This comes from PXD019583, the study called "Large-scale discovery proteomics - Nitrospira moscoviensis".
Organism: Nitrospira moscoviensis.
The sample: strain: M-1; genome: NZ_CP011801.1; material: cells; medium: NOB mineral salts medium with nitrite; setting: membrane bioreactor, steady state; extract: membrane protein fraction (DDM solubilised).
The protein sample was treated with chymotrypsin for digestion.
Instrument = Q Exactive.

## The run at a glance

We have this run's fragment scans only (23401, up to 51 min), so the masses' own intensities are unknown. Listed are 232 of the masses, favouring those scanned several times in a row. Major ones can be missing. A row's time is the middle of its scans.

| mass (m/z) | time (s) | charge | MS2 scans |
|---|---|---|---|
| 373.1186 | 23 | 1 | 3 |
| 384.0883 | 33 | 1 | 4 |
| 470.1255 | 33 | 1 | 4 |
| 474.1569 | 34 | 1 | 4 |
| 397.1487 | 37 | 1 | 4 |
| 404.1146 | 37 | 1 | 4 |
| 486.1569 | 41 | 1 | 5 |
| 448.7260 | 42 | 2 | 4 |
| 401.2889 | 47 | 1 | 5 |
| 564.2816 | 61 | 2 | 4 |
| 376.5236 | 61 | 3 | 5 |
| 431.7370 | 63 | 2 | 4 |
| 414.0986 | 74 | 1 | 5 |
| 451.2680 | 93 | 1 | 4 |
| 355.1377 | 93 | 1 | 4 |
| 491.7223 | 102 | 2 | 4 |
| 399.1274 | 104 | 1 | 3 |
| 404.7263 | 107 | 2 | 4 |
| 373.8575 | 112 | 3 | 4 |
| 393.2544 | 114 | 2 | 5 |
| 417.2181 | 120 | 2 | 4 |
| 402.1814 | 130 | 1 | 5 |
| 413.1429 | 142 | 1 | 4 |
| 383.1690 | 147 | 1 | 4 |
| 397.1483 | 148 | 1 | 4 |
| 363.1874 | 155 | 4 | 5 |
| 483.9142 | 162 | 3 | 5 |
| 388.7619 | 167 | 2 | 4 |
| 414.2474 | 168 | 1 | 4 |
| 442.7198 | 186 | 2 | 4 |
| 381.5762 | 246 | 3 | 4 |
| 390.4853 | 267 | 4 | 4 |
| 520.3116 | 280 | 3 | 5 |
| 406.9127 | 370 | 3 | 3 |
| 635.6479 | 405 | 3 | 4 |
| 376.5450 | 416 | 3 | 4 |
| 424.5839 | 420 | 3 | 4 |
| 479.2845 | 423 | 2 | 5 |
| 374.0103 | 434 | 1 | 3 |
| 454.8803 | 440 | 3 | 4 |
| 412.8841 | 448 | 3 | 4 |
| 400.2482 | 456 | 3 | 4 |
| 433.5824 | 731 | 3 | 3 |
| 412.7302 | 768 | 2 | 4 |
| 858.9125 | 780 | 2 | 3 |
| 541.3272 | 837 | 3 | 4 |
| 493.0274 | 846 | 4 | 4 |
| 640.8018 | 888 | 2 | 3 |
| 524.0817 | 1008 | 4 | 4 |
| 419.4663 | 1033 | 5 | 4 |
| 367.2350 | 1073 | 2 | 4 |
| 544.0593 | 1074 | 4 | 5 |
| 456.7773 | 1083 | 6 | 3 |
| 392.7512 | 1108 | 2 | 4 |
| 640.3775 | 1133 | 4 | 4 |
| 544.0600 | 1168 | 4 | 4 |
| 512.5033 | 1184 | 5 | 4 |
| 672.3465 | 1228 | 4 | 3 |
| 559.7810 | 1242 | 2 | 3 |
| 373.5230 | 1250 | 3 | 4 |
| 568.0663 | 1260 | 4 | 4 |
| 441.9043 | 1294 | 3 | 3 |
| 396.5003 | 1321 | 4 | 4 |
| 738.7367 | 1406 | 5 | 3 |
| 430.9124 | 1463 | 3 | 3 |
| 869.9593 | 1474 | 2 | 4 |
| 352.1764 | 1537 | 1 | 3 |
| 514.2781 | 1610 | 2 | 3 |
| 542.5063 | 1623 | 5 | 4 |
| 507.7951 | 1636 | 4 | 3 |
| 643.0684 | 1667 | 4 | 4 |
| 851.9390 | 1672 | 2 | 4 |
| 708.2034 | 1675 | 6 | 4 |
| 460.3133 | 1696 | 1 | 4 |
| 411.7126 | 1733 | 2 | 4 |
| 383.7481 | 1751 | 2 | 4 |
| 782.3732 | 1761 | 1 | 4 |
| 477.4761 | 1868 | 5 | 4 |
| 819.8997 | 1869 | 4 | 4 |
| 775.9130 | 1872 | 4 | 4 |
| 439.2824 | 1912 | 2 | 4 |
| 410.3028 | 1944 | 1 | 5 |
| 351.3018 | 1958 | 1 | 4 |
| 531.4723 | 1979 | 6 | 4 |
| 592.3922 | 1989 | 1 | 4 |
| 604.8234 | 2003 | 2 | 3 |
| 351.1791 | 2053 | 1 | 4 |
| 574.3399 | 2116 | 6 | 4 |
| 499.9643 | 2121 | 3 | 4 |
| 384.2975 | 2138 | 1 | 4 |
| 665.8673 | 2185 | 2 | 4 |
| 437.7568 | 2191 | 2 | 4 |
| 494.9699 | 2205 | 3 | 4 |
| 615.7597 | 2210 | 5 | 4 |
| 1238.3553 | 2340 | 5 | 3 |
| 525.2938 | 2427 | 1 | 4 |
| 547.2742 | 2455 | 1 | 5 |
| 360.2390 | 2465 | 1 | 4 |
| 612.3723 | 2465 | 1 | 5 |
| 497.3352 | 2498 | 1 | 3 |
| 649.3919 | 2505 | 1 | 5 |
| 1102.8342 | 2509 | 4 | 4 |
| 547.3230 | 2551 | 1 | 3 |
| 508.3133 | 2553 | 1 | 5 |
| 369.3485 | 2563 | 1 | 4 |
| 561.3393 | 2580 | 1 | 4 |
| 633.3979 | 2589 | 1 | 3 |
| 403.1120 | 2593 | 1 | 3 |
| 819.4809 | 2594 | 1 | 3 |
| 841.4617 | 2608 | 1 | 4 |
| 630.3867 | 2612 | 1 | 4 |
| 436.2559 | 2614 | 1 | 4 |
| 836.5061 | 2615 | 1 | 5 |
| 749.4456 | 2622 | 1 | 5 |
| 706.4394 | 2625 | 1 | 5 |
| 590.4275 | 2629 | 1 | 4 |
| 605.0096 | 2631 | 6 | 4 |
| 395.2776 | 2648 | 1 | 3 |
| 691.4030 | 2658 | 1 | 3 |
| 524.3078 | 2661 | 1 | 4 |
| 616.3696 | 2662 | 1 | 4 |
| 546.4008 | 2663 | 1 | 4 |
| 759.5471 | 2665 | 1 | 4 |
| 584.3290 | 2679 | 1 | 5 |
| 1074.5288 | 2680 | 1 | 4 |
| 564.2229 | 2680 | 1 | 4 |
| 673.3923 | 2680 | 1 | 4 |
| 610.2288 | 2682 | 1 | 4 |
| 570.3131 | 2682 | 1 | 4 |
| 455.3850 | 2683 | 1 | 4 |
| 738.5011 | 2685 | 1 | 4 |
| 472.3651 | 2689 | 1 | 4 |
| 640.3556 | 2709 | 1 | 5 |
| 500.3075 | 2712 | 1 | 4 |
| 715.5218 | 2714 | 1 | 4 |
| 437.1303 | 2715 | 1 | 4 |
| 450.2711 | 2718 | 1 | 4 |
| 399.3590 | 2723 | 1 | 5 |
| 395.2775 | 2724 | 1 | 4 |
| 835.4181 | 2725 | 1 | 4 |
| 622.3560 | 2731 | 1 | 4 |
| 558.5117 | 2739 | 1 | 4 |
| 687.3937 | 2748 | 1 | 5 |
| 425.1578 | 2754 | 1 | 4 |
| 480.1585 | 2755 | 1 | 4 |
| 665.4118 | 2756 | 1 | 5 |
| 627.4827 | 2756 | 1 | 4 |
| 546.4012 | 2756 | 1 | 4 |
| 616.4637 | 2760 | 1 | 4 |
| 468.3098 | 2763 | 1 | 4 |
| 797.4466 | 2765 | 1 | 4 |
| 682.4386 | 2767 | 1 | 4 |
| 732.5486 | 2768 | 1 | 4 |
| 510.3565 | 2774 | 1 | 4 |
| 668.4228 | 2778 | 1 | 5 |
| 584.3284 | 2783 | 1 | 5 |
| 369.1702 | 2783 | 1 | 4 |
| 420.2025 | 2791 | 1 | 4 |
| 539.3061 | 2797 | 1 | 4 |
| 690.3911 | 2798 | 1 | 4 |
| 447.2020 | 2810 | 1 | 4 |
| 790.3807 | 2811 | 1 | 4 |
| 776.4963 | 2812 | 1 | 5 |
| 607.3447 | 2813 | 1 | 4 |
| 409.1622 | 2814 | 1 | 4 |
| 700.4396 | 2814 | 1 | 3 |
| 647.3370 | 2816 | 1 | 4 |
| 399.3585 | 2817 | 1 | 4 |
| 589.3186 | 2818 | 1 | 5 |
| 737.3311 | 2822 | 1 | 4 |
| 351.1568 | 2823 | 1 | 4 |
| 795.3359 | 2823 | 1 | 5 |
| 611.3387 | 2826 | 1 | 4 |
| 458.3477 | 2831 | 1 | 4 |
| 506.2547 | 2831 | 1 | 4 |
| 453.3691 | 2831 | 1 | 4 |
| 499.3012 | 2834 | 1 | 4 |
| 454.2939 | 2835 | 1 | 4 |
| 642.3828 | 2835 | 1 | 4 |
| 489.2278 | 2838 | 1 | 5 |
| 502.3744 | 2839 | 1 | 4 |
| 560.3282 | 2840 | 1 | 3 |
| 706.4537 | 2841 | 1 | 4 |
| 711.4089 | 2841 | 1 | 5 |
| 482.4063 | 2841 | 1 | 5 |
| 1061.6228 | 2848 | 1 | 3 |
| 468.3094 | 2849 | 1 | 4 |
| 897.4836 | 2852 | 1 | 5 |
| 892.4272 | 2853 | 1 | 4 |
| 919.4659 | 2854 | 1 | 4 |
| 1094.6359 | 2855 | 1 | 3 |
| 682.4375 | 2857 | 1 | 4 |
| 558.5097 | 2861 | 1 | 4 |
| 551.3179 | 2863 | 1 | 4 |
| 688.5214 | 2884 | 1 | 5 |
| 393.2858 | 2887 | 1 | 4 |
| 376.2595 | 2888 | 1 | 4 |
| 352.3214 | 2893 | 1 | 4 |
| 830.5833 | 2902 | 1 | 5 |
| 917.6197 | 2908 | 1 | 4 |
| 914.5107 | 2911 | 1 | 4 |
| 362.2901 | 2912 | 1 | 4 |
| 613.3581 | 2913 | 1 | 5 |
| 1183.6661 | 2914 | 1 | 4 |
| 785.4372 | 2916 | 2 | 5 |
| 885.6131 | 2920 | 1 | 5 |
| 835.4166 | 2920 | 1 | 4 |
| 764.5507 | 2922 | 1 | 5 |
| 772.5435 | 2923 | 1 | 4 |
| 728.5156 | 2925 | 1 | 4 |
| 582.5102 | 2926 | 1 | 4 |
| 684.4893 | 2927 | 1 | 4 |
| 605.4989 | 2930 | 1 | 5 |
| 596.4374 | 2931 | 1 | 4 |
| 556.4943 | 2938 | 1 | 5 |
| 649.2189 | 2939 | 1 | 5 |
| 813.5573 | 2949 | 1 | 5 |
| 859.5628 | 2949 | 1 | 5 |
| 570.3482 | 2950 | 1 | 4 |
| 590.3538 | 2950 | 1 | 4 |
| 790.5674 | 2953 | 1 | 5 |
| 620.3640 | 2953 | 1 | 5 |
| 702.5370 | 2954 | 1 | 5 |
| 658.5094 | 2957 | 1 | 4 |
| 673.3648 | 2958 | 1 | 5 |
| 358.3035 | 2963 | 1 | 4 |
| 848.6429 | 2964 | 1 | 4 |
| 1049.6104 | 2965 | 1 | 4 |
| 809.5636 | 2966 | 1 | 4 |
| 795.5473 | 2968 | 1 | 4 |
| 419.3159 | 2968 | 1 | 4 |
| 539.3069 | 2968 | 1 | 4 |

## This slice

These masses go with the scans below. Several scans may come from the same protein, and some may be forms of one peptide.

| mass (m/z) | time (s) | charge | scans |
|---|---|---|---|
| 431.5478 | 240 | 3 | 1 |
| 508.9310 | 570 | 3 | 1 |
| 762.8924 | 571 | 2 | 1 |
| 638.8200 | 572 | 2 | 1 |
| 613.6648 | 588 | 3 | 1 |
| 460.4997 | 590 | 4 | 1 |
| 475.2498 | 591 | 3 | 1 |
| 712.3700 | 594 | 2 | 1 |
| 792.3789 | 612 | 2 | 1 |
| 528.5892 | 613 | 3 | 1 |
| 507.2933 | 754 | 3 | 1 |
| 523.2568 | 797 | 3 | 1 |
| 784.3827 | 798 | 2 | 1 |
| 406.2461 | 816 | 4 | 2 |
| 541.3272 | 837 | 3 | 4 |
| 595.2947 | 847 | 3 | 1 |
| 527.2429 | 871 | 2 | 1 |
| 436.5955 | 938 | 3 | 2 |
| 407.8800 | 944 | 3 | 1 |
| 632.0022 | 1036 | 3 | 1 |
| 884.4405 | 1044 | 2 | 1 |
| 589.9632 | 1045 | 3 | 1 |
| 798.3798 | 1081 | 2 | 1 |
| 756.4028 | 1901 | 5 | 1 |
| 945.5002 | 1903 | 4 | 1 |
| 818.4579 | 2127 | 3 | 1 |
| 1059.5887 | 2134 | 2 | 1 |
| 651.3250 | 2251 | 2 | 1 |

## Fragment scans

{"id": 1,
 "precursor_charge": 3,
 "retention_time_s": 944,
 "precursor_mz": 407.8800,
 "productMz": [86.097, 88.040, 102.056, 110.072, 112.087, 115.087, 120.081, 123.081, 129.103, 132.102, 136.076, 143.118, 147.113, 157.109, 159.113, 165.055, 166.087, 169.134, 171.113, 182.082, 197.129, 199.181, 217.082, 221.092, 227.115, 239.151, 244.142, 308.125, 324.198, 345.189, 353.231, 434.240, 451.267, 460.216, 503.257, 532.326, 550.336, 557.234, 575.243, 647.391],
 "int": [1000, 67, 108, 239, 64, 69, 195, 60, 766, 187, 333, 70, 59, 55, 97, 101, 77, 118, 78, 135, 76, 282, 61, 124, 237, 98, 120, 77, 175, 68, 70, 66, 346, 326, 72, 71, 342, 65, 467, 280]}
Peak annotations: 182.08 is y1 +Y, 451.27 is y3 +RL, 550.34 is y4 +V, 647.39 is y5 +P, 324.20 is y5^2+, 244.14 is b2 +SR, 345.19 is b3 +T, 460.22 is b4 +D, 575.24 is b5 +D, 434.24 is y3-NH3, 532.33 is y4-H2O, 227.12 is b2-NH3, 557.23 is b5-H2O, 169.13 is internal-PV-CO, 197.13 is internal-PV, 217.08 is internal-TD, 353.23 is internal-PVR, 86.10 is imm L/I, 88.04 is imm D, 112.09 is imm R-NH3, 136.08 is imm Y
Candidates, best first:
* SRTDDPVRLY 0.99

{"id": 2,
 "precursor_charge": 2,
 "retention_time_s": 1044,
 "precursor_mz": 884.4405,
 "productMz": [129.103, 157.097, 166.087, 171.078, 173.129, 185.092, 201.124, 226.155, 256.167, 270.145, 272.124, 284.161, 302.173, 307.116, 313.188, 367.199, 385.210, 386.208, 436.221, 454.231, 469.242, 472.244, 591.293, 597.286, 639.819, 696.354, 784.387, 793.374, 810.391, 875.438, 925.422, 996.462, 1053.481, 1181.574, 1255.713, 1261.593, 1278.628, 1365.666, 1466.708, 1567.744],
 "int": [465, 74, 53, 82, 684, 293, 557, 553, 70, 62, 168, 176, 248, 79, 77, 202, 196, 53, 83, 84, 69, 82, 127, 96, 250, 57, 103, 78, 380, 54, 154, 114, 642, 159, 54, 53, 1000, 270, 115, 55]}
Peak annotations: 597.29 is y4, 696.35 is y5 +V, 810.39 is y6 +N, 925.42 is y7 +D, 996.46 is y8 +A, 1053.48 is y9 +G, 1181.57 is y10 +K, 591.29 is y10^2+, 1278.63 is y11 +P, 639.82 is y11^2+, 1365.67 is y12 +S, 1466.71 is y13 +T, 1567.74 is y14 +T, 784.39 is y14^2+, 201.12 is b2 +SL, 302.17 is b3 +T, 793.37 is y6-NH3, 1261.59 is y11-NH3, 284.16 is b3-H2O, 385.21 is b4-H2O, 472.24 is b5-H2O, 173.13 is a2, 875.44 is precursor-H2O^2+, 157.10 is internal-SP-CO, 185.09 is internal-SP, 226.16 is internal-PK, 313.19 is internal-SPK, 469.24 is internal-PKGAD
Candidates, best first:
* SLTTSPKGADNVRMQY 0.99

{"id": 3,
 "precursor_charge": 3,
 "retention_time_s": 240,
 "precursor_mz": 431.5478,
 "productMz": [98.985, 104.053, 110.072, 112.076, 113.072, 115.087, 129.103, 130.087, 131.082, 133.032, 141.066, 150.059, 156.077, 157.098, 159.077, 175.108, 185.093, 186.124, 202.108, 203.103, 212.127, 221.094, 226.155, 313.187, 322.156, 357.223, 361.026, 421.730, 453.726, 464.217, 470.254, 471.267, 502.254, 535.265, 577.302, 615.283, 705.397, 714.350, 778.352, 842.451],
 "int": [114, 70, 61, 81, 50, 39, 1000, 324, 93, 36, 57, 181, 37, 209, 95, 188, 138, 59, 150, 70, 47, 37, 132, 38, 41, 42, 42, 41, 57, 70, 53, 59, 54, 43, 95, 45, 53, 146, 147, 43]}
Peak annotations: 322.16 is y2 +RM(ox), 535.27 is y4 +NV, 778.35 is y7 +GAD, 453.73 is y8^2+ +K, 502.25 is y9^2+ +P, 203.10 is b2 +TT, 357.22 is y3-CH4SO, 471.27 is y4-CH4SO, 714.35 is y7-CH4SO, 842.45 is y8-CH4SO, 421.73 is y8-CH4SO^2+, 470.25 is y9-CH4SO^2+, 185.09 is b2-H2O, 175.11 is a2, 104.05 is imm M
Candidates, best first:
* TTSPKGADNVRM(ox) 0.99

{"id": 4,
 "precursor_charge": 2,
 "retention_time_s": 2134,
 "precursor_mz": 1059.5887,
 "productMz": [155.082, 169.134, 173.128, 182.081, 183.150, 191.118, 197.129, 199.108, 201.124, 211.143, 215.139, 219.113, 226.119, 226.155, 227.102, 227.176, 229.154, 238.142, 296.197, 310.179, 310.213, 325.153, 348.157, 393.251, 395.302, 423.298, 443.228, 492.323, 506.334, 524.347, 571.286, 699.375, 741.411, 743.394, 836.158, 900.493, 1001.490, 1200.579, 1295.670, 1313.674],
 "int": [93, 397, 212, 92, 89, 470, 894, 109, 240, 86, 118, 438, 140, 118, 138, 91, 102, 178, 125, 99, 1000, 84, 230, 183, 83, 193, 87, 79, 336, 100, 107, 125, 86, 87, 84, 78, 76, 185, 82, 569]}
Peak annotations: no ion series assigned
Candidates, best first: not identified

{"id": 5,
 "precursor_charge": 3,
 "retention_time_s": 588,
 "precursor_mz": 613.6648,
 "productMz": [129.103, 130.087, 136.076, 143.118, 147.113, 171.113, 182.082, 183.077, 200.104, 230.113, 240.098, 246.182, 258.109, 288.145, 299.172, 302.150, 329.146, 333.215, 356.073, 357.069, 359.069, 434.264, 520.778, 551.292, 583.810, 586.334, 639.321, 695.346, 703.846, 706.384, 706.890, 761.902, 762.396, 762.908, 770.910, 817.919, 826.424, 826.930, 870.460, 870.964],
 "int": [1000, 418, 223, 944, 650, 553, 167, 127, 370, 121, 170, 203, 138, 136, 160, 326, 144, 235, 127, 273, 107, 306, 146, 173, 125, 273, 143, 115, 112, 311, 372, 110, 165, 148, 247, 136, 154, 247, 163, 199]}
Peak annotations: 147.11 is y1 +K, 246.18 is y2 +V, 333.22 is y3 +S, 434.26 is y4 +T, 706.38 is y12^2+, 770.91 is y13^2+ +E, 870.46 is y15^2+ +AQ, 171.11 is b2 +VA, 299.17 is b3 +Q, 129.10 is y1-H2O, 130.09 is y1-NH3, 761.90 is y13-H2O^2+, 762.40 is y13-NH3^2+, 826.42 is y14-NH3^2+, 143.12 is a2, 200.10 is internal-AQ, 230.11 is internal-QE-CO, 240.10 is internal-QE-H2O, 258.11 is internal-QE, 329.15 is internal-AQE, 706.89 is y12^2+ 13C, 826.93 is y14-NH3^2+ 13C, 870.96 is y15^2+ 13C
Candidates, best first:
* VAQETEQNHRVITSVK 0.99

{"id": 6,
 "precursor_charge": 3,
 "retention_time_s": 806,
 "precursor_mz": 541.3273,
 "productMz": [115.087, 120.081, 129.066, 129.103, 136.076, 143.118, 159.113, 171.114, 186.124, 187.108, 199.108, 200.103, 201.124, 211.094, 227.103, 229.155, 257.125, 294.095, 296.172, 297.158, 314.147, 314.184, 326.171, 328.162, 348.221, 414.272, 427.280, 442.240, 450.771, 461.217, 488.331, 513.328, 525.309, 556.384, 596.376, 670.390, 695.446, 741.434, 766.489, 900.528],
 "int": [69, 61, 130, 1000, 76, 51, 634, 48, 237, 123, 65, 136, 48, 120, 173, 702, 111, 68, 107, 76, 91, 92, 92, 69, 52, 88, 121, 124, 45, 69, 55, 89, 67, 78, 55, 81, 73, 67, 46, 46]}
Peak annotations: 229.16 is y2 +PL, 414.27 is y4 +GK, 670.39 is y7 +GAQ, 741.43 is y8 +A, 187.11 is b2 +SV, 556.38 is b5 +KKL, 525.31 is y5-NH3, 159.11 is a2, 200.10 is internal-AGA, 257.13 is internal-GAQ, 314.15 is internal-GAQG, 314.18 is internal-QGK, 326.17 is internal-PEV, 328.16 is internal-AGAQ
Candidates, best first:
* SVKKLPEVAGAQGKPL 0.90

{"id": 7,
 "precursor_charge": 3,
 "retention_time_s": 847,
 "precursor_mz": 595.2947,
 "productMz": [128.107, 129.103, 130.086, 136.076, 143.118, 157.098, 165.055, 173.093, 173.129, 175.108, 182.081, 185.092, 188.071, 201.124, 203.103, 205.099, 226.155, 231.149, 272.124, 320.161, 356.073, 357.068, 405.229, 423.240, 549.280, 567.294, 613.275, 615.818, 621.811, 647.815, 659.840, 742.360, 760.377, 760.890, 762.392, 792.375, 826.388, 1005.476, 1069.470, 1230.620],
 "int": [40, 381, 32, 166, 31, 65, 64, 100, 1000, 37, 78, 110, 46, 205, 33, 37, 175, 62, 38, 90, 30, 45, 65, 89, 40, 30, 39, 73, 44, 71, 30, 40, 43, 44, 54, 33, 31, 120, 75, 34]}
Relative to scan 2, this peptide measures about 16.00 Da heavier. The peaks in common include scan 2's b2. Moved by the same mass, divided by the ion's charge: that scan's y4 to 613.28, y6 to 826.39, y9 to 1069.47, y11^2+ to 647.82, y14^2+ to 792.38.
Peak annotations: 182.08 is y1 +Y, 613.28 is y4 +RM(ox)Q, 826.39 is y6 +NV, 1069.47 is y9 +GAD, 647.82 is y11^2+ +PK, 792.38 is y14^2+ +TTS, 201.12 is b2 +SL, 549.28 is y4-CH4SO, 762.39 is y6-CH4SO, 1005.48 is y9-CH4SO, 1230.62 is y11-CH4SO, 615.82 is y11-CH4SO^2+, 760.38 is y14-CH4SO^2+, 173.13 is a2, 157.10 is internal-SP-CO, 175.11 is internal-TT-CO, 185.09 is internal-SP, 203.10 is internal-TT, 226.16 is internal-PK, 136.08 is imm Y
Candidates, best first:
* SLTTSPKGADNVRM(ox)QY 0.90

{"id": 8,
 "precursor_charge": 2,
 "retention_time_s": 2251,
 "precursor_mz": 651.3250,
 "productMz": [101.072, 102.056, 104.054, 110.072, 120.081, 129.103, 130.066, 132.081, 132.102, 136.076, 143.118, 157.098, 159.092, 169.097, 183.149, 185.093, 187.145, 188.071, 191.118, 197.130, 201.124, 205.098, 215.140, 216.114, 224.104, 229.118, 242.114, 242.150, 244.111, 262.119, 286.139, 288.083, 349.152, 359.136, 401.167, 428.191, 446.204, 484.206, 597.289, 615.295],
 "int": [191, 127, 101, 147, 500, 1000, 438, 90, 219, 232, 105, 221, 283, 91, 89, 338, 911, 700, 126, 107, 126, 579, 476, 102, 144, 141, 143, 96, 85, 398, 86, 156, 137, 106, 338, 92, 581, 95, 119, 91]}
Peak annotations: 205.10 is y1 +W, 262.12 is y2 +G, 349.15 is y3 +S, 446.20 is y4 +P, 215.14 is b2 +TI, 615.30 is b6, 244.11 is y2-H2O, 428.19 is y4-H2O, 197.13 is b2-H2O, 597.29 is b6-H2O, 187.15 is a2, 224.10 is internal-PSG-H2O, 242.11 is internal-PSG, 286.14 is internal-LDG, 288.08 is internal-DGD, 401.17 is internal-LDGD, 101.07 is imm Q, 159.09 is imm W
Candidates, best first:
* TILDGDLQPSGW 0.99

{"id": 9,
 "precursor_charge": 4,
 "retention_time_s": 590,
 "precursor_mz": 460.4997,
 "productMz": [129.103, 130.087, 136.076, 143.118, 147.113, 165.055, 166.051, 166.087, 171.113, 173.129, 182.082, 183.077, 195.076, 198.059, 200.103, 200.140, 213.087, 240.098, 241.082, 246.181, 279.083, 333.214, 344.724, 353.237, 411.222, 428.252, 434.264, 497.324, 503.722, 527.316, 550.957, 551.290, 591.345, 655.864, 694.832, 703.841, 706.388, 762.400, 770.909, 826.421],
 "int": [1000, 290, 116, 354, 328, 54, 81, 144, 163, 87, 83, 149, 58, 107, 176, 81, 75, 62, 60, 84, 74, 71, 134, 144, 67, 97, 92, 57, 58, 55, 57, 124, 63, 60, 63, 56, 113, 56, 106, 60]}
Same neutral mass as scan 5, in a different charge state and at about the same time. Shared peaks include that scan's b2, y1, y2, y3, y4, y12^2+ and y13^2+.
Peak annotations: 147.11 is y1 +K, 246.18 is y2 +V, 333.21 is y3 +S, 434.26 is y4 +T, 527.32 is y9^2+, 591.35 is y10^2+ +Q, 655.86 is y11^2+ +E, 706.39 is y12^2+ +T, 770.91 is y13^2+ +E, 171.11 is b2 +VA, 129.10 is y1-H2O, 130.09 is y1-NH3, 762.40 is y13-NH3^2+, 826.42 is y14-NH3^2+, 143.12 is a2
Candidates, best first:
* VAQETEQNHRVITSVK 0.99

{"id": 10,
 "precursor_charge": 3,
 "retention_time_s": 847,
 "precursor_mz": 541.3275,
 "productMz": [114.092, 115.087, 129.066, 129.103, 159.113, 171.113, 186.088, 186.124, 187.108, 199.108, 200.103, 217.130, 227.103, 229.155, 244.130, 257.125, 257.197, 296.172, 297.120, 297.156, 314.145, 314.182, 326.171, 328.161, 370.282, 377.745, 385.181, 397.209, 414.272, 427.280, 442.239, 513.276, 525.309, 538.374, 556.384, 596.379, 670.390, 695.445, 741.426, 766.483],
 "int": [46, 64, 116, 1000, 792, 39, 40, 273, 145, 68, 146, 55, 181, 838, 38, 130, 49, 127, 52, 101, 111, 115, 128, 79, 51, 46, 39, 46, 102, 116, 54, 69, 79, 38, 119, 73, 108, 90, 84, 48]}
Same precursor as scan 6. The peaks in common include scan 6's b2, b5, y2, y4, y7 and y8.
Peak annotations: 229.16 is y2 +PL, 414.27 is y4 +GK, 670.39 is y7 +GAQ, 741.43 is y8 +A, 187.11 is b2 +SV, 556.38 is b5 +KKL, 114.09 is y1-H2O, 525.31 is y5-NH3, 538.37 is b5-H2O, 159.11 is a2, 200.10 is internal-AGA, 257.13 is internal-GAQ, 314.15 is internal-GAQG, 314.18 is internal-QGK, 326.17 is internal-PEV, 328.16 is internal-AGAQ, 370.28 is internal-KKL, 397.21 is internal-PEVA
Candidates, best first:
* SVKKLPEVAGAQGKPL 0.90

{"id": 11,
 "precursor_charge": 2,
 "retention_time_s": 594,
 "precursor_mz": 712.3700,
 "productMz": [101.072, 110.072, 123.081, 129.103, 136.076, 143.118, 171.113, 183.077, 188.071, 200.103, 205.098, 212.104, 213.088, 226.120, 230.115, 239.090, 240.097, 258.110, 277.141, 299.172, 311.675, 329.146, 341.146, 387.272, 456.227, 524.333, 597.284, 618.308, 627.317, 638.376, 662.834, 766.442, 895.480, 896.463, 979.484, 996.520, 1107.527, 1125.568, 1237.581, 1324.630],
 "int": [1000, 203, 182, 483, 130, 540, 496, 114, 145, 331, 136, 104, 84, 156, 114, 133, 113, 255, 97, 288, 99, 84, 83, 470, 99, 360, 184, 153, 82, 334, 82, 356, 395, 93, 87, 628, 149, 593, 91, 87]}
Against scan 5, the neutral mass is about 415.25 Da lighter. The peaks in common include scan 5's b2 and b3. Shifted by that mass, divided by the ion's charge: scan 5's y15^2+ to 662.83 (y11^2+ here).
Peak annotations: 387.27 is y3 +RVI, 524.33 is y4 +H, 638.38 is y5 +N, 766.44 is y6 +Q, 895.48 is y7 +E, 996.52 is y8 +T, 1125.57 is y9 +E, 627.32 is y10^2+ +Q, 662.83 is y11^2+ +A, 171.11 is b2 +VA, 299.17 is b3 +Q, 597.28 is b10^2+, 618.31 is y10-H2O^2+, 143.12 is a2, 200.10 is internal-AQ, 230.12 is internal-QE-CO, 240.10 is internal-QE-H2O, 258.11 is internal-QE, 329.15 is internal-AQE, 101.07 is imm Q, 110.07 is imm H
Candidates, best first:
* VAQETEQNHRVI 0.99

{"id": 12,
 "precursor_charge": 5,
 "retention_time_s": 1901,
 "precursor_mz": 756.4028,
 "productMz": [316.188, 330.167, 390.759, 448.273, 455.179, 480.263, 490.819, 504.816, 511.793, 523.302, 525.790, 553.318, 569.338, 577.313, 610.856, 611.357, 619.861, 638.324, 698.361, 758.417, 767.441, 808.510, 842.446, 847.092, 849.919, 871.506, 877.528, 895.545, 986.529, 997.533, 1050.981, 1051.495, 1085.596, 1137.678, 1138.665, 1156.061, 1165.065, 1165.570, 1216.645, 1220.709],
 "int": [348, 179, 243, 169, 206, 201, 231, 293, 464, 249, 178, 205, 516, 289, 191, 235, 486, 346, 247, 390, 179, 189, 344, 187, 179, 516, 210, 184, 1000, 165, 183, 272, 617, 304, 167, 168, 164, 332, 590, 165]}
Peak annotations: 316.19 is y3 +SPL, 1165.07 is y21^2+, 847.09 is y23^3+ +PI, 808.51 is b7, 895.55 is b8 +S, 448.27 is b8^2+, 504.82 is b9^2+ +L, 1137.68 is b10 +E, 569.34 is b10^2+, 619.86 is b11^2+ +T, 1156.06 is y21-H2O^2+, 877.53 is b8-H2O, 1220.71 is b11-H2O, 610.86 is b11-H2O^2+, 330.17 is internal-SLE, 611.36 is b11-H2O^2+ 13C, 1165.57 is y21^2+ 13C
Candidates, best first:
* KIAREPISLETPIGEEEDSHLGDFIEDKKAISPL with an M+1 precursor 0.60

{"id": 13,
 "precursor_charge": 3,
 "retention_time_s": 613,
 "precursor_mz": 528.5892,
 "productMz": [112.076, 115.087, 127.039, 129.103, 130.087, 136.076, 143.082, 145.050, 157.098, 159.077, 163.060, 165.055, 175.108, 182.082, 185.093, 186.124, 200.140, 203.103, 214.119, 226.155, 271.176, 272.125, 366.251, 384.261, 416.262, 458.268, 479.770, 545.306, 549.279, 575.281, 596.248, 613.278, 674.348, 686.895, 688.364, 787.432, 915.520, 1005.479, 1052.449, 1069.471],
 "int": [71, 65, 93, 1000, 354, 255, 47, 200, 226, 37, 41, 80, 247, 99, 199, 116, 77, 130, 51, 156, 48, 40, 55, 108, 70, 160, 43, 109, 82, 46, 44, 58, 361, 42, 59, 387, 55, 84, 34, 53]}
Relative to scan 7, this peptide measures about 200.12 Da lighter. Shared peaks include scan 7's y1, y4 and y9.
Peak annotations: 182.08 is y1 +Y, 613.28 is y4 +RM(ox)Q, 1069.47 is y9, 203.10 is b2 +TT, 549.28 is y4-CH4SO, 596.25 is y4-NH3, 1005.48 is y9-CH4SO, 1052.45 is y9-NH3, 185.09 is b2-H2O, 272.13 is b3-H2O, 175.11 is a2, 136.08 is imm Y
Candidates, best first:
* TTSPKGADNVRM(ox)QY 0.90

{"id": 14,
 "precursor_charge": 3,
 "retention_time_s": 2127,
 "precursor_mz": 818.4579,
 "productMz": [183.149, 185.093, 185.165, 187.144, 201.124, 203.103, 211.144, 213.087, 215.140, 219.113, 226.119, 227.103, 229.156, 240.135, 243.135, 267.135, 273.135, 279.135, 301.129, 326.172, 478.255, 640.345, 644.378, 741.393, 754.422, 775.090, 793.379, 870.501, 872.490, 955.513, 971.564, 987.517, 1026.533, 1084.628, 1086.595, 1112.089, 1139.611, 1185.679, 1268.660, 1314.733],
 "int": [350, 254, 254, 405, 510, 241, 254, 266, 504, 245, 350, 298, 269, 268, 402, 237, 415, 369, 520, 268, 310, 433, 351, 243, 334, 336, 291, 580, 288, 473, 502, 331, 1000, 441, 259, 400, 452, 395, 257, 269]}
Peak annotations: 870.50 is y7, 971.56 is y8 +T, 1084.63 is y9 +L, 1185.68 is y10 +T, 1314.73 is y11 +E, 754.42 is b6, 955.51 is b8 +NS, 478.26 is b8^2+, 1026.53 is b9 +A, 1139.61 is b10 +L, 1268.66 is b11 +E, 1112.09 is b19^2+, 201.12 is a2, 187.14 is internal-TL-CO, 215.14 is internal-TL, 243.14 is internal-LE, 640.35 is internal-PREEK
Candidates, best first:
* DLQRQINSALETLTPREEKVL 0.90

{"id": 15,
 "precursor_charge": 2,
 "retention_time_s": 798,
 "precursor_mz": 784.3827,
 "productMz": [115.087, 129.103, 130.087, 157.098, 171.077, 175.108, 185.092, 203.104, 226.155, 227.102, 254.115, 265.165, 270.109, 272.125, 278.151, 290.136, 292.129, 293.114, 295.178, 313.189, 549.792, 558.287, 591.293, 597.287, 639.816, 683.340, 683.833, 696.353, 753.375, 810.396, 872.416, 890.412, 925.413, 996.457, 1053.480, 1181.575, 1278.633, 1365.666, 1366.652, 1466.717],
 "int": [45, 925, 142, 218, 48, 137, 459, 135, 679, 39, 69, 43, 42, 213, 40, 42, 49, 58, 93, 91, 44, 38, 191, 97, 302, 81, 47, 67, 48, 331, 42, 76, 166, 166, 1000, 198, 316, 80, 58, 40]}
Relative to scan 13, the neutral mass is about 15.99 Da lighter. Shared peaks include scan 13's b2. Moved by the same mass: that scan's y4 to 597.29, y9 to 1053.48.
Peak annotations: 597.29 is y4, 696.35 is y5 +V, 810.40 is y6 +N, 925.41 is y7 +D, 996.46 is y8 +A, 1053.48 is y9 +G, 1181.58 is y10 +K, 591.29 is y10^2+, 1278.63 is y11 +P, 639.82 is y11^2+, 1365.67 is y12 +S, 683.34 is y12^2+, 1466.72 is y13 +T, 203.10 is b2 +TT, 290.14 is b3 +S, 872.42 is b9, 292.13 is y2-H2O, 293.11 is y2-NH3, 185.09 is b2-H2O, 272.13 is b3-H2O, 175.11 is a2, 226.16 is internal-PK, 295.18 is internal-SPK-H2O, 313.19 is internal-SPK
Candidates, best first:
* TTSPKGADNVRMQY 0.99

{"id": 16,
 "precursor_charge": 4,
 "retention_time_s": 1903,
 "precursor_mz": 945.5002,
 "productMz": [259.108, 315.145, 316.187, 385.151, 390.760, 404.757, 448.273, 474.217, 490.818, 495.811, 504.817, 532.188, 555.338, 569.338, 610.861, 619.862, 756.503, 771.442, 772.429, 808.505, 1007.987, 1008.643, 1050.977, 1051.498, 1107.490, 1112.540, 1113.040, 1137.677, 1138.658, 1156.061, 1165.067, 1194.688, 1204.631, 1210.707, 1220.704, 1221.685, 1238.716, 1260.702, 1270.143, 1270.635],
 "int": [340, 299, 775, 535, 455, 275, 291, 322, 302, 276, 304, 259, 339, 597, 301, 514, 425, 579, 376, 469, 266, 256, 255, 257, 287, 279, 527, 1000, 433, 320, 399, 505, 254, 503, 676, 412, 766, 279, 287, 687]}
Peak annotations: 316.19 is y3 +SPL, 756.50 is y7, 1260.70 is y11, 1165.07 is y21^2+, 1270.14 is y23^2+ +PI, 808.51 is b7, 404.76 is b7^2+, 448.27 is b8^2+ +S, 504.82 is b9^2+ +L, 1137.68 is b10 +E, 569.34 is b10^2+, 1238.72 is b11 +T, 619.86 is b11^2+, 1156.06 is y21-H2O^2+, 495.81 is b9-H2O^2+, 1220.70 is b11-H2O, 1221.69 is b11-NH3, 610.86 is b11-H2O^2+, 1270.64 is y23^2+ 13C
Candidates, best first:
* KIAREPISLETPIGEEEDSHLGDFIEDKKAISPL with an M+2 precursor 0.90

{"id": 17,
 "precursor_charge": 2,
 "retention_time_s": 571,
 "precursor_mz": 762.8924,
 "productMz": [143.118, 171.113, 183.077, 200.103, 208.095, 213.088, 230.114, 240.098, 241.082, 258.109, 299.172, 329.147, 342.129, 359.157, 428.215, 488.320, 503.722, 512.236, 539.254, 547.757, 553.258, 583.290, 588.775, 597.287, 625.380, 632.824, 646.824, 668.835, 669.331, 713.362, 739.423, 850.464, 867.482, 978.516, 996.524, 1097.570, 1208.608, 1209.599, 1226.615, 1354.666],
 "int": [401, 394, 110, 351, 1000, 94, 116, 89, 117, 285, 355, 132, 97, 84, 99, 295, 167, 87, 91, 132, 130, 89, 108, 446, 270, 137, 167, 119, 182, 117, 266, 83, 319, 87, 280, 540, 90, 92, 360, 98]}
Relative to scan 11, this peptide measures about 101.04 Da heavier. Shared peaks include scan 11's b2, b3 and b10^2+. Shifted by that mass: that scan's y3 to 488.32 (y4 here), y4 to 625.38 (y5 here), y5 to 739.42 (y6 here), y6 to 867.48 (y7 here), y7 to 996.52 (y8 here).
Peak annotations: 488.32 is y4, 625.38 is y5 +H, 739.42 is y6 +N, 867.48 is y7 +Q, 996.52 is y8 +E, 1097.57 is y9 +T, 1226.62 is y10 +E, 1354.67 is y11 +Q, 713.36 is y12^2+ +A, 171.11 is b2 +VA, 299.17 is b3 +Q, 428.22 is b4 +E, 597.29 is b10^2+, 646.82 is b11^2+ +V, 978.52 is y8-H2O, 1208.61 is y10-H2O, 1209.60 is y10-NH3, 668.84 is y11-H2O^2+, 669.33 is y11-NH3^2+, 512.24 is b5-NH3, 588.78 is b10-NH3^2+, 143.12 is a2, 200.10 is internal-AQ, 230.11 is internal-QE-CO, 240.10 is internal-QE-H2O, 258.11 is internal-QE, 329.15 is internal-AQE, 359.16 is internal-QET
Candidates, best first:
* VAQETEQNHRVIT 0.99

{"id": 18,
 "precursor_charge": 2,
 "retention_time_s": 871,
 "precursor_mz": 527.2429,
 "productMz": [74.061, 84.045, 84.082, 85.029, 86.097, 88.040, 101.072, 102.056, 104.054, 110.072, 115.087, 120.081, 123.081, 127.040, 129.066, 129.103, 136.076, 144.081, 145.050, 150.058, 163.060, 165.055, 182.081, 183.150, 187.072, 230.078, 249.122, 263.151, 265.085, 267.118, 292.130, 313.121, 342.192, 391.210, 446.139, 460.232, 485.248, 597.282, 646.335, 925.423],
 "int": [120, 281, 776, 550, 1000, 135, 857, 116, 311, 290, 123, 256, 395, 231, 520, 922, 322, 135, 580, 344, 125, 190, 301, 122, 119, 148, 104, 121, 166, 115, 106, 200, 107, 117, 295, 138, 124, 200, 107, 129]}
Peak annotations: 182.08 is y1 +Y, 597.28 is y4 +RMQ, 925.42 is y7 +DNV, 129.07 is b2 +GA, 292.13 is y2-H2O, 101.07 is a2, 485.25 is internal-DNVR, 84.05 is imm Q-NH3, 88.04 is imm D, 104.05 is imm M, 136.08 is imm Y
Candidates, best first:
* GADNVRMQY 0.65

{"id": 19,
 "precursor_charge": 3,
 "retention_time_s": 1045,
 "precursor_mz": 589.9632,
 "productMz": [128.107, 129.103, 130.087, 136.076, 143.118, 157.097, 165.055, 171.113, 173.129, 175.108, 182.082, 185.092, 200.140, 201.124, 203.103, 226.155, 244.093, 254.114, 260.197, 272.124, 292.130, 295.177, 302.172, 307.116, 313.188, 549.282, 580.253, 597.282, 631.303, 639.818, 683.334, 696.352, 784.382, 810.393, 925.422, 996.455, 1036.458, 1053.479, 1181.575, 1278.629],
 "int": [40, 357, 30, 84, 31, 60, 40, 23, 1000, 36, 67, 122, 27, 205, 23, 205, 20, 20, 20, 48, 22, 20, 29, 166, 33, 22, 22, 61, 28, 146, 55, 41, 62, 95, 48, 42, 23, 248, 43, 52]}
The same neutral mass as scan 2, at another charge and at about the same time. Shared peaks include scan 2's y6, y7, y8, y9, y10, y11, y11^2+ and y14^2+.
Peak annotations: 182.08 is y1 +Y, 597.28 is y4 +RMQ, 696.35 is y5 +V, 810.39 is y6 +N, 925.42 is y7 +D, 996.46 is y8 +A, 1053.48 is y9 +G, 1181.58 is y10 +K, 1278.63 is y11 +P, 639.82 is y11^2+, 683.33 is y12^2+ +S, 784.38 is y14^2+ +TT, 201.12 is b2 +SL, 302.17 is b3 +T, 292.13 is y2-H2O, 580.25 is y4-NH3, 1036.46 is y9-NH3, 631.30 is y11-NH3^2+, 173.13 is a2, 157.10 is internal-SP-CO, 175.11 is internal-TT-CO, 185.09 is internal-SP, 203.10 is internal-TT, 226.16 is internal-PK, 244.09 is internal-GAD, 295.18 is internal-SPK-H2O, 313.19 is internal-SPK, 136.08 is imm Y
Candidates, best first:
* SLTTSPKGADNVRMQY 0.99

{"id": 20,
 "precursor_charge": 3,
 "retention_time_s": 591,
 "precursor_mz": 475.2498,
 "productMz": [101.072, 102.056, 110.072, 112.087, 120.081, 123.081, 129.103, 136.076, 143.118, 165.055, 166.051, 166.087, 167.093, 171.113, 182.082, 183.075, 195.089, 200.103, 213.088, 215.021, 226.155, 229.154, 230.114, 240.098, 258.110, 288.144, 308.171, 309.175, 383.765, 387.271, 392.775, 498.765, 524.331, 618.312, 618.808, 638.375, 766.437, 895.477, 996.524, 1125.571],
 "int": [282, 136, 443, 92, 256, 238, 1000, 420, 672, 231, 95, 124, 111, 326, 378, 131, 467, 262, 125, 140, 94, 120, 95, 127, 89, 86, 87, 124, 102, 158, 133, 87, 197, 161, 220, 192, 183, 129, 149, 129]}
The same neutral mass as scan 11, at another charge and at about the same time. Shared peaks include scan 11's b2, y3, y4, y5, y6, y7, y8 and y9.
Peak annotations: 387.27 is y3 +RVI, 524.33 is y4 +H, 638.38 is y5 +N, 766.44 is y6 +Q, 895.48 is y7 +E, 996.52 is y8 +T, 498.77 is y8^2+, 1125.57 is y9 +E, 171.11 is b2 +VA, 618.31 is y10-H2O^2+, 618.81 is y10-NH3^2+, 143.12 is a2, 101.07 is imm Q, 102.06 is imm E, 110.07 is imm H, 112.09 is imm R-NH3
Candidates, best first:
* VAQETEQNHRVI 0.99

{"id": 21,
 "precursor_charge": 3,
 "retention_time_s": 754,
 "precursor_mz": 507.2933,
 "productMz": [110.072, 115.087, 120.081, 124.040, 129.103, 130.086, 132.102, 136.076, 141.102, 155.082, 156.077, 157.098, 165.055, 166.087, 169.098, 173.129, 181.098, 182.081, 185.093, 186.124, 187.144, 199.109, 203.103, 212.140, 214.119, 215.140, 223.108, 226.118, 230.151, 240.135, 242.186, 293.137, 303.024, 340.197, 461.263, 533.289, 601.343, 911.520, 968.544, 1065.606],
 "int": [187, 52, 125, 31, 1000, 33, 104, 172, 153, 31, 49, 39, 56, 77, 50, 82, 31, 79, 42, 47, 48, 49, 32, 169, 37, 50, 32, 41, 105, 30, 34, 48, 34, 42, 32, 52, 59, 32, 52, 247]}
Peak annotations: 132.10 is y1 +L, 911.52 is y9, 968.54 is y10 +G, 1065.61 is y11 +P, 169.10 is b2 +PA, 226.12 is b3 +G, 215.14 is y2-H2O, 141.10 is a2
Candidates, best first:
* PAGTKPGPTVRPGATL 0.90

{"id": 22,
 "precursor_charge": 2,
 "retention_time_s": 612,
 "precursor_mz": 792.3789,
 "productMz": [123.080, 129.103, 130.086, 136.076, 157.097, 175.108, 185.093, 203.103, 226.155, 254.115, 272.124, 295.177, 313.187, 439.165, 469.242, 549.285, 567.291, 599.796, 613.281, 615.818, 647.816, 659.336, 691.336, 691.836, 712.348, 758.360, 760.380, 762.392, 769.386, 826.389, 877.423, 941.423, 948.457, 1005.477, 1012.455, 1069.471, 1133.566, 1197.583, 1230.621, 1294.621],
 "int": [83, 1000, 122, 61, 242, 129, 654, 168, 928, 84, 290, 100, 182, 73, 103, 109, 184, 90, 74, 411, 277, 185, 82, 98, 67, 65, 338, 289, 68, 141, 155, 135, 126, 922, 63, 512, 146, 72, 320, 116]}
The same neutral mass as scan 13, at another charge and at about the same time. The peaks in common include that scan's b2, y4 and y9.
Peak annotations: 613.28 is y4, 712.35 is y5 +V, 826.39 is y6 +N, 941.42 is y7 +D, 1012.46 is y8 +A, 1069.47 is y9 +G, 1197.58 is y10 +K, 1294.62 is y11 +P, 647.82 is y11^2+, 691.34 is y12^2+ +S, 203.10 is b2 +TT, 758.36 is b8, 439.17 is y3-H2O, 762.39 is y6-CH4SO, 877.42 is y7-CH4SO, 948.46 is y8-CH4SO, 1005.48 is y9-CH4SO, 1133.57 is y10-CH4SO, 1230.62 is y11-CH4SO, 615.82 is y11-CH4SO^2+, 659.34 is y12-CH4SO^2+, 185.09 is b2-H2O, 272.12 is b3-H2O, 175.11 is a2, 760.38 is precursor-CH4SO^2+, 295.18 is internal-SPK-H2O, 313.19 is internal-SPK, 469.24 is internal-PKGAD, 136.08 is imm Y, 691.84 is y12^2+ 13C
Candidates, best first:
* TTSPKGADNVRM(ox)QY 0.99

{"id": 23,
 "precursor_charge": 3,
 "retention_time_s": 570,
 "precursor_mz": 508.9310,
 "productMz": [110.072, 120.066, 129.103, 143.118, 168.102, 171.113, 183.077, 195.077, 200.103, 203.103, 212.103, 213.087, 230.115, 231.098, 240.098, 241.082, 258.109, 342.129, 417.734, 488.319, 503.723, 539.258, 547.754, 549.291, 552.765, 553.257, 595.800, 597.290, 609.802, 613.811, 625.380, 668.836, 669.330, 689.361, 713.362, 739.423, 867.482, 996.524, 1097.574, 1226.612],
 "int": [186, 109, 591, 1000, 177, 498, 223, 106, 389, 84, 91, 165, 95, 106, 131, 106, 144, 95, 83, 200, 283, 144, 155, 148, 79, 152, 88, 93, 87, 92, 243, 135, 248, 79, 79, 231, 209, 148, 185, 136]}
Same neutral mass as scan 17, at another charge and at about the same time. Shared peaks include that scan's y4, y5, y6, y7, y8, y9, y10 and y12^2+.
Peak annotations: 120.07 is y1 +T, 488.32 is y4 +RVI, 625.38 is y5 +H, 739.42 is y6 +N, 867.48 is y7 +Q, 996.52 is y8 +E, 1097.57 is y9 +T, 549.29 is y9^2+, 1226.61 is y10 +E, 613.81 is y10^2+, 713.36 is y12^2+ +AQ, 171.11 is b2 +VA, 597.29 is b10^2+, 668.84 is y11-H2O^2+, 669.33 is y11-NH3^2+, 143.12 is a2, 200.10 is internal-AQ, 203.10 is internal-ET-CO, 213.09 is internal-ET-H2O, 230.12 is internal-QE-CO, 231.10 is internal-ET, 240.10 is internal-QE-H2O, 258.11 is internal-QE, 110.07 is imm H
Candidates, best first:
* VAQETEQNHRVIT 0.99

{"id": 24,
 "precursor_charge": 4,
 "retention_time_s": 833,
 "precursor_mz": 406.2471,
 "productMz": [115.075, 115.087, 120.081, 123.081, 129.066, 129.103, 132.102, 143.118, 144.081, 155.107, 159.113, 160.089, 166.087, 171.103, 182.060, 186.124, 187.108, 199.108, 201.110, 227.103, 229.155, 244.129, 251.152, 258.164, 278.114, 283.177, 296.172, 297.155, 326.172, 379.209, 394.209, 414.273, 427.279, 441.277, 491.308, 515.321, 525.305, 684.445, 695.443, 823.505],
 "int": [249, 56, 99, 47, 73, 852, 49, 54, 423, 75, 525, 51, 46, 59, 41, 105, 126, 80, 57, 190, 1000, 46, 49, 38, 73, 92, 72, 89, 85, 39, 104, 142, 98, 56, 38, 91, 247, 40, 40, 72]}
The same neutral mass as scan 6, at another charge and at about the same time. The peaks in common include scan 6's b2, y2 and y4.
Peak annotations: 132.10 is y1 +L, 229.16 is y2 +P, 414.27 is y4 +GK, 187.11 is b2 +SV, 441.28 is b8^2+, 525.31 is y5-NH3, 159.11 is a2, 283.18 is internal-GKP, 326.17 is internal-PEV
Candidates, best first:
* SVKKLPEVAGAQGKPL 0.90

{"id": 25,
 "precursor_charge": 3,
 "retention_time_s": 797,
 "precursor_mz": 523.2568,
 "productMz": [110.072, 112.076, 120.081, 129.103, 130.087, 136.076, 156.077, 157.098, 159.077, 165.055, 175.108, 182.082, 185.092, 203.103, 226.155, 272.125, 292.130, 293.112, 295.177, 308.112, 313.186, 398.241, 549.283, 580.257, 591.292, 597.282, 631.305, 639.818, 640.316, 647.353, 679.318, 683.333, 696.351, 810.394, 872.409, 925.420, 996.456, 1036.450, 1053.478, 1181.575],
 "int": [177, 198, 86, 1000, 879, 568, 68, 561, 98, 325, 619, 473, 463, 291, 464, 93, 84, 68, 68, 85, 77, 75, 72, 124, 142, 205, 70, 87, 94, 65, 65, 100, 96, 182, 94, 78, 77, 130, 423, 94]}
Same neutral mass as scan 15, at another charge and at about the same time. Shared peaks include that scan's y6, y7, y8, y9, y10, y10^2+, y11^2+ and y12^2+.
Peak annotations: 182.08 is y1 +Y, 597.28 is y4 +RMQ, 696.35 is y5 +V, 810.39 is y6 +N, 925.42 is y7 +D, 996.46 is y8 +A, 1053.48 is y9 +G, 1181.58 is y10 +K, 591.29 is y10^2+, 639.82 is y11^2+ +P, 683.33 is y12^2+ +S, 203.10 is b2 +TT, 872.41 is b9, 292.13 is y2-H2O, 293.11 is y2-NH3, 580.26 is y4-NH3, 679.32 is y5-NH3, 1036.45 is y9-NH3, 631.31 is y11-NH3^2+, 185.09 is b2-H2O, 272.13 is b3-H2O, 175.11 is a2, 226.16 is internal-PK, 295.18 is internal-SPK-H2O, 313.19 is internal-SPK, 136.08 is imm Y, 640.32 is y11^2+ 13C
Candidates, best first:
* TTSPKGADNVRMQY 0.99

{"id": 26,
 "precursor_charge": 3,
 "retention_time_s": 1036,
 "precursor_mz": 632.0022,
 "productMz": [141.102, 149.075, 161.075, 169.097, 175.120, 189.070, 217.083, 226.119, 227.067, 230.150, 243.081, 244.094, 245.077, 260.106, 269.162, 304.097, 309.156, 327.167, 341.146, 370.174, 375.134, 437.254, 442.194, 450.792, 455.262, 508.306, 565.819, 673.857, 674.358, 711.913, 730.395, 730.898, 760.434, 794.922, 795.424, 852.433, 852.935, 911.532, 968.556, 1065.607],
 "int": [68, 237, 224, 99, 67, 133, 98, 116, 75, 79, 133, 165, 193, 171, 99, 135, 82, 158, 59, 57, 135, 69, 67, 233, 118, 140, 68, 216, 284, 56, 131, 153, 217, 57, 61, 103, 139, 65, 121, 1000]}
Against scan 21, the neutral mass is about 374.13 Da heavier. Shared peaks include that scan's y9, y10 and y11.
Peak annotations: 911.53 is y9, 968.56 is y10 +G, 1065.61 is y11 +P, 711.91 is y15^2+, 760.43 is y16^2+ +P, 260.11 is b2 +MQ, 375.13 is b3 +D, 243.08 is b2-NH3, 226.12 is internal-PAG, 327.17 is internal-PAGT, 341.15 is internal-QDP, 455.26 is internal-PAGTK
Candidates, best first:
* MQDPAGTKPGPTVRPGATL 0.90

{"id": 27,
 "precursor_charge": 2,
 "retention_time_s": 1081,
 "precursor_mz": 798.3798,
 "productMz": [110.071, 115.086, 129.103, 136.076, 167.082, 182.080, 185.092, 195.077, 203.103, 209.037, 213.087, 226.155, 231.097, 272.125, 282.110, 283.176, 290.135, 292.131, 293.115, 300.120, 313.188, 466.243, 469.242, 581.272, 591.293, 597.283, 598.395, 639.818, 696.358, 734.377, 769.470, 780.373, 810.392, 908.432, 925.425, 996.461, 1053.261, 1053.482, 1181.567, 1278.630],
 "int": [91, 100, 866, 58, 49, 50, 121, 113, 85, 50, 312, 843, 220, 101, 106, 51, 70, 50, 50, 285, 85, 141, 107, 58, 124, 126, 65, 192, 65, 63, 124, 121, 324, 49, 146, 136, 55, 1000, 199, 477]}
Against scan 15, the neutral mass is about 27.99 Da heavier. Shared peaks include scan 15's y6, y7, y8, y9, y10, y10^2+, y11 and y11^2+. Shifted by that mass: that scan's b2 to 231.10.
Peak annotations: 182.08 is y1 +Y, 597.28 is y4 +RMQ, 696.36 is y5 +V, 810.39 is y6 +N, 925.43 is y7 +D, 996.46 is y8 +A, 1053.48 is y9 +G, 1181.57 is y10 +K, 591.29 is y10^2+, 1278.63 is y11 +P, 639.82 is y11^2+, 231.10 is b2 +(fo)-TT, 292.13 is y2-H2O, 293.12 is y2-NH3, 213.09 is b2-H2O, 300.12 is b3-H2O, 203.10 is a2, 290.14 is a3, 167.08 is internal-SP-H2O, 185.09 is internal-SP, 226.16 is internal-PK, 283.18 is internal-PKG, 313.19 is internal-SPK, 469.24 is internal-PKGAD, 136.08 is imm Y
Candidates, best first:
* (fo)-TTSPKGADNVRMQY 0.85

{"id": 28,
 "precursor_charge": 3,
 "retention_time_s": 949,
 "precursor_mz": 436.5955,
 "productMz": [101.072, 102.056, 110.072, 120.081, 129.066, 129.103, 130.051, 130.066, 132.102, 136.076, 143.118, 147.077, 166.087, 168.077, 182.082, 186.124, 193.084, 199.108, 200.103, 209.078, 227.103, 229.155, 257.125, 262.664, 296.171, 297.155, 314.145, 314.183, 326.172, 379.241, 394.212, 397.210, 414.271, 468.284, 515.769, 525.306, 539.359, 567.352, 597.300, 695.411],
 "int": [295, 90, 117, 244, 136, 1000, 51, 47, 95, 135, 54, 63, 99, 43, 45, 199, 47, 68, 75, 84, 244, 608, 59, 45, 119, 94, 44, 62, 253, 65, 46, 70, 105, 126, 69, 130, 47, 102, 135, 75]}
Against scan 24, the neutral mass is about 314.19 Da lighter. The peaks in common include that scan's y1, y2 and y4.
Peak annotations: 132.10 is y1 +L, 229.16 is y2 +P, 414.27 is y4 +GK, 468.28 is b4, 567.35 is b5 +V, 695.41 is b7 +AG, 525.31 is y5-NH3, 539.36 is a5, 200.10 is internal-AGA, 257.13 is internal-GAQ, 314.15 is internal-GAQG, 314.18 is internal-QGK, 326.17 is internal-PEV, 397.21 is internal-PEVA, 101.07 is imm Q, 102.06 is imm E
Candidates, best first:
* KLPEVAGAQGKPL 0.99

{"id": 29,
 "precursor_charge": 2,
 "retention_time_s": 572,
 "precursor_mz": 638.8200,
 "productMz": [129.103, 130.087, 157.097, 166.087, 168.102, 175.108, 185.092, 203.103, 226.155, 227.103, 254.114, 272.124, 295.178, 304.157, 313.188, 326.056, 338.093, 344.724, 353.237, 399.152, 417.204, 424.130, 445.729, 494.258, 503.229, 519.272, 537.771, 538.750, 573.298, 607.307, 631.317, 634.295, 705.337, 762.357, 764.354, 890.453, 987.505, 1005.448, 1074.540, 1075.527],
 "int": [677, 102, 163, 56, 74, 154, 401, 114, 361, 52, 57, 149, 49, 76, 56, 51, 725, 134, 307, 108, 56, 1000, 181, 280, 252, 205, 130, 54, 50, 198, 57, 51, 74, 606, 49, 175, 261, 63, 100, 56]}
Against scan 3, the neutral mass is about 16.00 Da lighter. Recurring here: scan 3's b2. Shifted by that mass, divided by the ion's charge: scan 3's y4 to 519.27, y7 to 762.36, y8^2+ to 445.73, y9^2+ to 494.26.
Peak annotations: 519.27 is y4, 634.30 is y5 +D, 705.34 is y6 +A, 762.36 is y7 +G, 890.45 is y8 +K, 445.73 is y8^2+, 987.51 is y9 +P, 494.26 is y9^2+, 1074.54 is y10 +S, 537.77 is y10^2+, 203.10 is b2 +TT, 185.09 is b2-H2O, 272.12 is b3-H2O, 175.11 is a2, 295.18 is internal-SPK-H2O, 313.19 is internal-SPK
Candidates, best first:
* TTSPKGADNVRM 0.99

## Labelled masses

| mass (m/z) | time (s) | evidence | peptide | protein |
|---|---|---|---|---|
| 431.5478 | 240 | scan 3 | TTSPKGADNVRM(ox) | Uncharacterized protein (A0A0K2GIZ3) |
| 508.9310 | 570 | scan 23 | VAQETEQNHRVIT | Uncharacterized protein (A0A0K2GIZ3) |
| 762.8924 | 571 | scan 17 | VAQETEQNHRVIT | Uncharacterized protein (A0A0K2GIZ3) |
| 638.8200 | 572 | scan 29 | TTSPKGADNVRM | Uncharacterized protein (A0A0K2GIZ3) |
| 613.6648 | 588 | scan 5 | VAQETEQNHRVITSVK | Uncharacterized protein (A0A0K2GIZ3) |
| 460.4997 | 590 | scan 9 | VAQETEQNHRVITSVK | Uncharacterized protein (A0A0K2GIZ3) |
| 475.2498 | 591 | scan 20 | VAQETEQNHRVI | Uncharacterized protein (A0A0K2GIZ3) |
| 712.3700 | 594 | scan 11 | VAQETEQNHRVI | Uncharacterized protein (A0A0K2GIZ3) |
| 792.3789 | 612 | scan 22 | TTSPKGADNVRM(ox)QY | Uncharacterized protein (A0A0K2GIZ3) |
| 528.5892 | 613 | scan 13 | TTSPKGADNVRM(ox)QY | Uncharacterized protein (A0A0K2GIZ3) |
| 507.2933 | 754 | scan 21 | PAGTKPGPTVRPGATL | Uncharacterized protein (A0A0K2GA59) |
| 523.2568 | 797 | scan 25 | TTSPKGADNVRMQY | Uncharacterized protein (A0A0K2GIZ3) |
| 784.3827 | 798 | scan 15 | TTSPKGADNVRMQY | Uncharacterized protein (A0A0K2GIZ3) |
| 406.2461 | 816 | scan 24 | SVKKLPEVAGAQGKPL | Uncharacterized protein (A0A0K2GIZ3) |
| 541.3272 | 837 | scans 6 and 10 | SVKKLPEVAGAQGKPL | Uncharacterized protein (A0A0K2GIZ3) |
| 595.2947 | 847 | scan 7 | SLTTSPKGADNVRM(ox)QY | Uncharacterized protein (A0A0K2GIZ3) |
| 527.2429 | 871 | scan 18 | GADNVRMQY (uncertain) | Uncharacterized protein (A0A0K2GIZ3), if the peptide is right |
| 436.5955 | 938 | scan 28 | KLPEVAGAQGKPL | Uncharacterized protein (A0A0K2GIZ3) |
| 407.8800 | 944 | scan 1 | SRTDDPVRLY | rpoD |
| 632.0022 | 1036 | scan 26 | MQDPAGTKPGPTVRPGATL | Uncharacterized protein (A0A0K2GA59) |
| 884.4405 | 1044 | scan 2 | SLTTSPKGADNVRMQY | Uncharacterized protein (A0A0K2GIZ3) |
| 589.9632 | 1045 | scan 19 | SLTTSPKGADNVRMQY | Uncharacterized protein (A0A0K2GIZ3) |
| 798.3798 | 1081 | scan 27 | (fo)-TTSPKGADNVRMQY | Uncharacterized protein (A0A0K2GIZ3) |
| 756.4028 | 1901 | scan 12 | KIAREPISLETPIGEEEDSHLGDFIEDKKAISPL with an M+1 precursor (uncertain) | rpoD, if the peptide is right |
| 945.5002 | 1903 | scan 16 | KIAREPISLETPIGEEEDSHLGDFIEDKKAISPL with an M+2 precursor | rpoD |
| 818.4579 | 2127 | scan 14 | DLQRQINSALETLTPREEKVL | rpoD |
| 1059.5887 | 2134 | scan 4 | unknown | - |
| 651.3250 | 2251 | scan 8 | TILDGDLQPSGW | Uncharacterized protein (A0A0K2GA59) |

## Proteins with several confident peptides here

- Scans 1, 14 and 16: 3 peptides of RNA polymerase sigma factor SigA (rpoD, A0A0K2G9K6). These scans cover residues 101-110, 490-523 and 530-550 of its 605 residues. Scan 12 may belong here too.
- Scans 2, 3, 5, 6, 7, 9, 10, 11, 13, 15, 17, 19, 20, 22, 23, 24, 25, 27, 28 and 29: 8 peptides of Uncharacterized protein (NITMOv2_4475, A0A0K2GIZ3). These scans cover residues 125-153 and 179-194 of its 218 residues. Scan 18 may belong here too.
- Scans 8, 21 and 26: 3 peptides of Uncharacterized protein (NITMOv2_1429, A0A0K2GA59). These scans cover residues 193-223 of its 246 residues.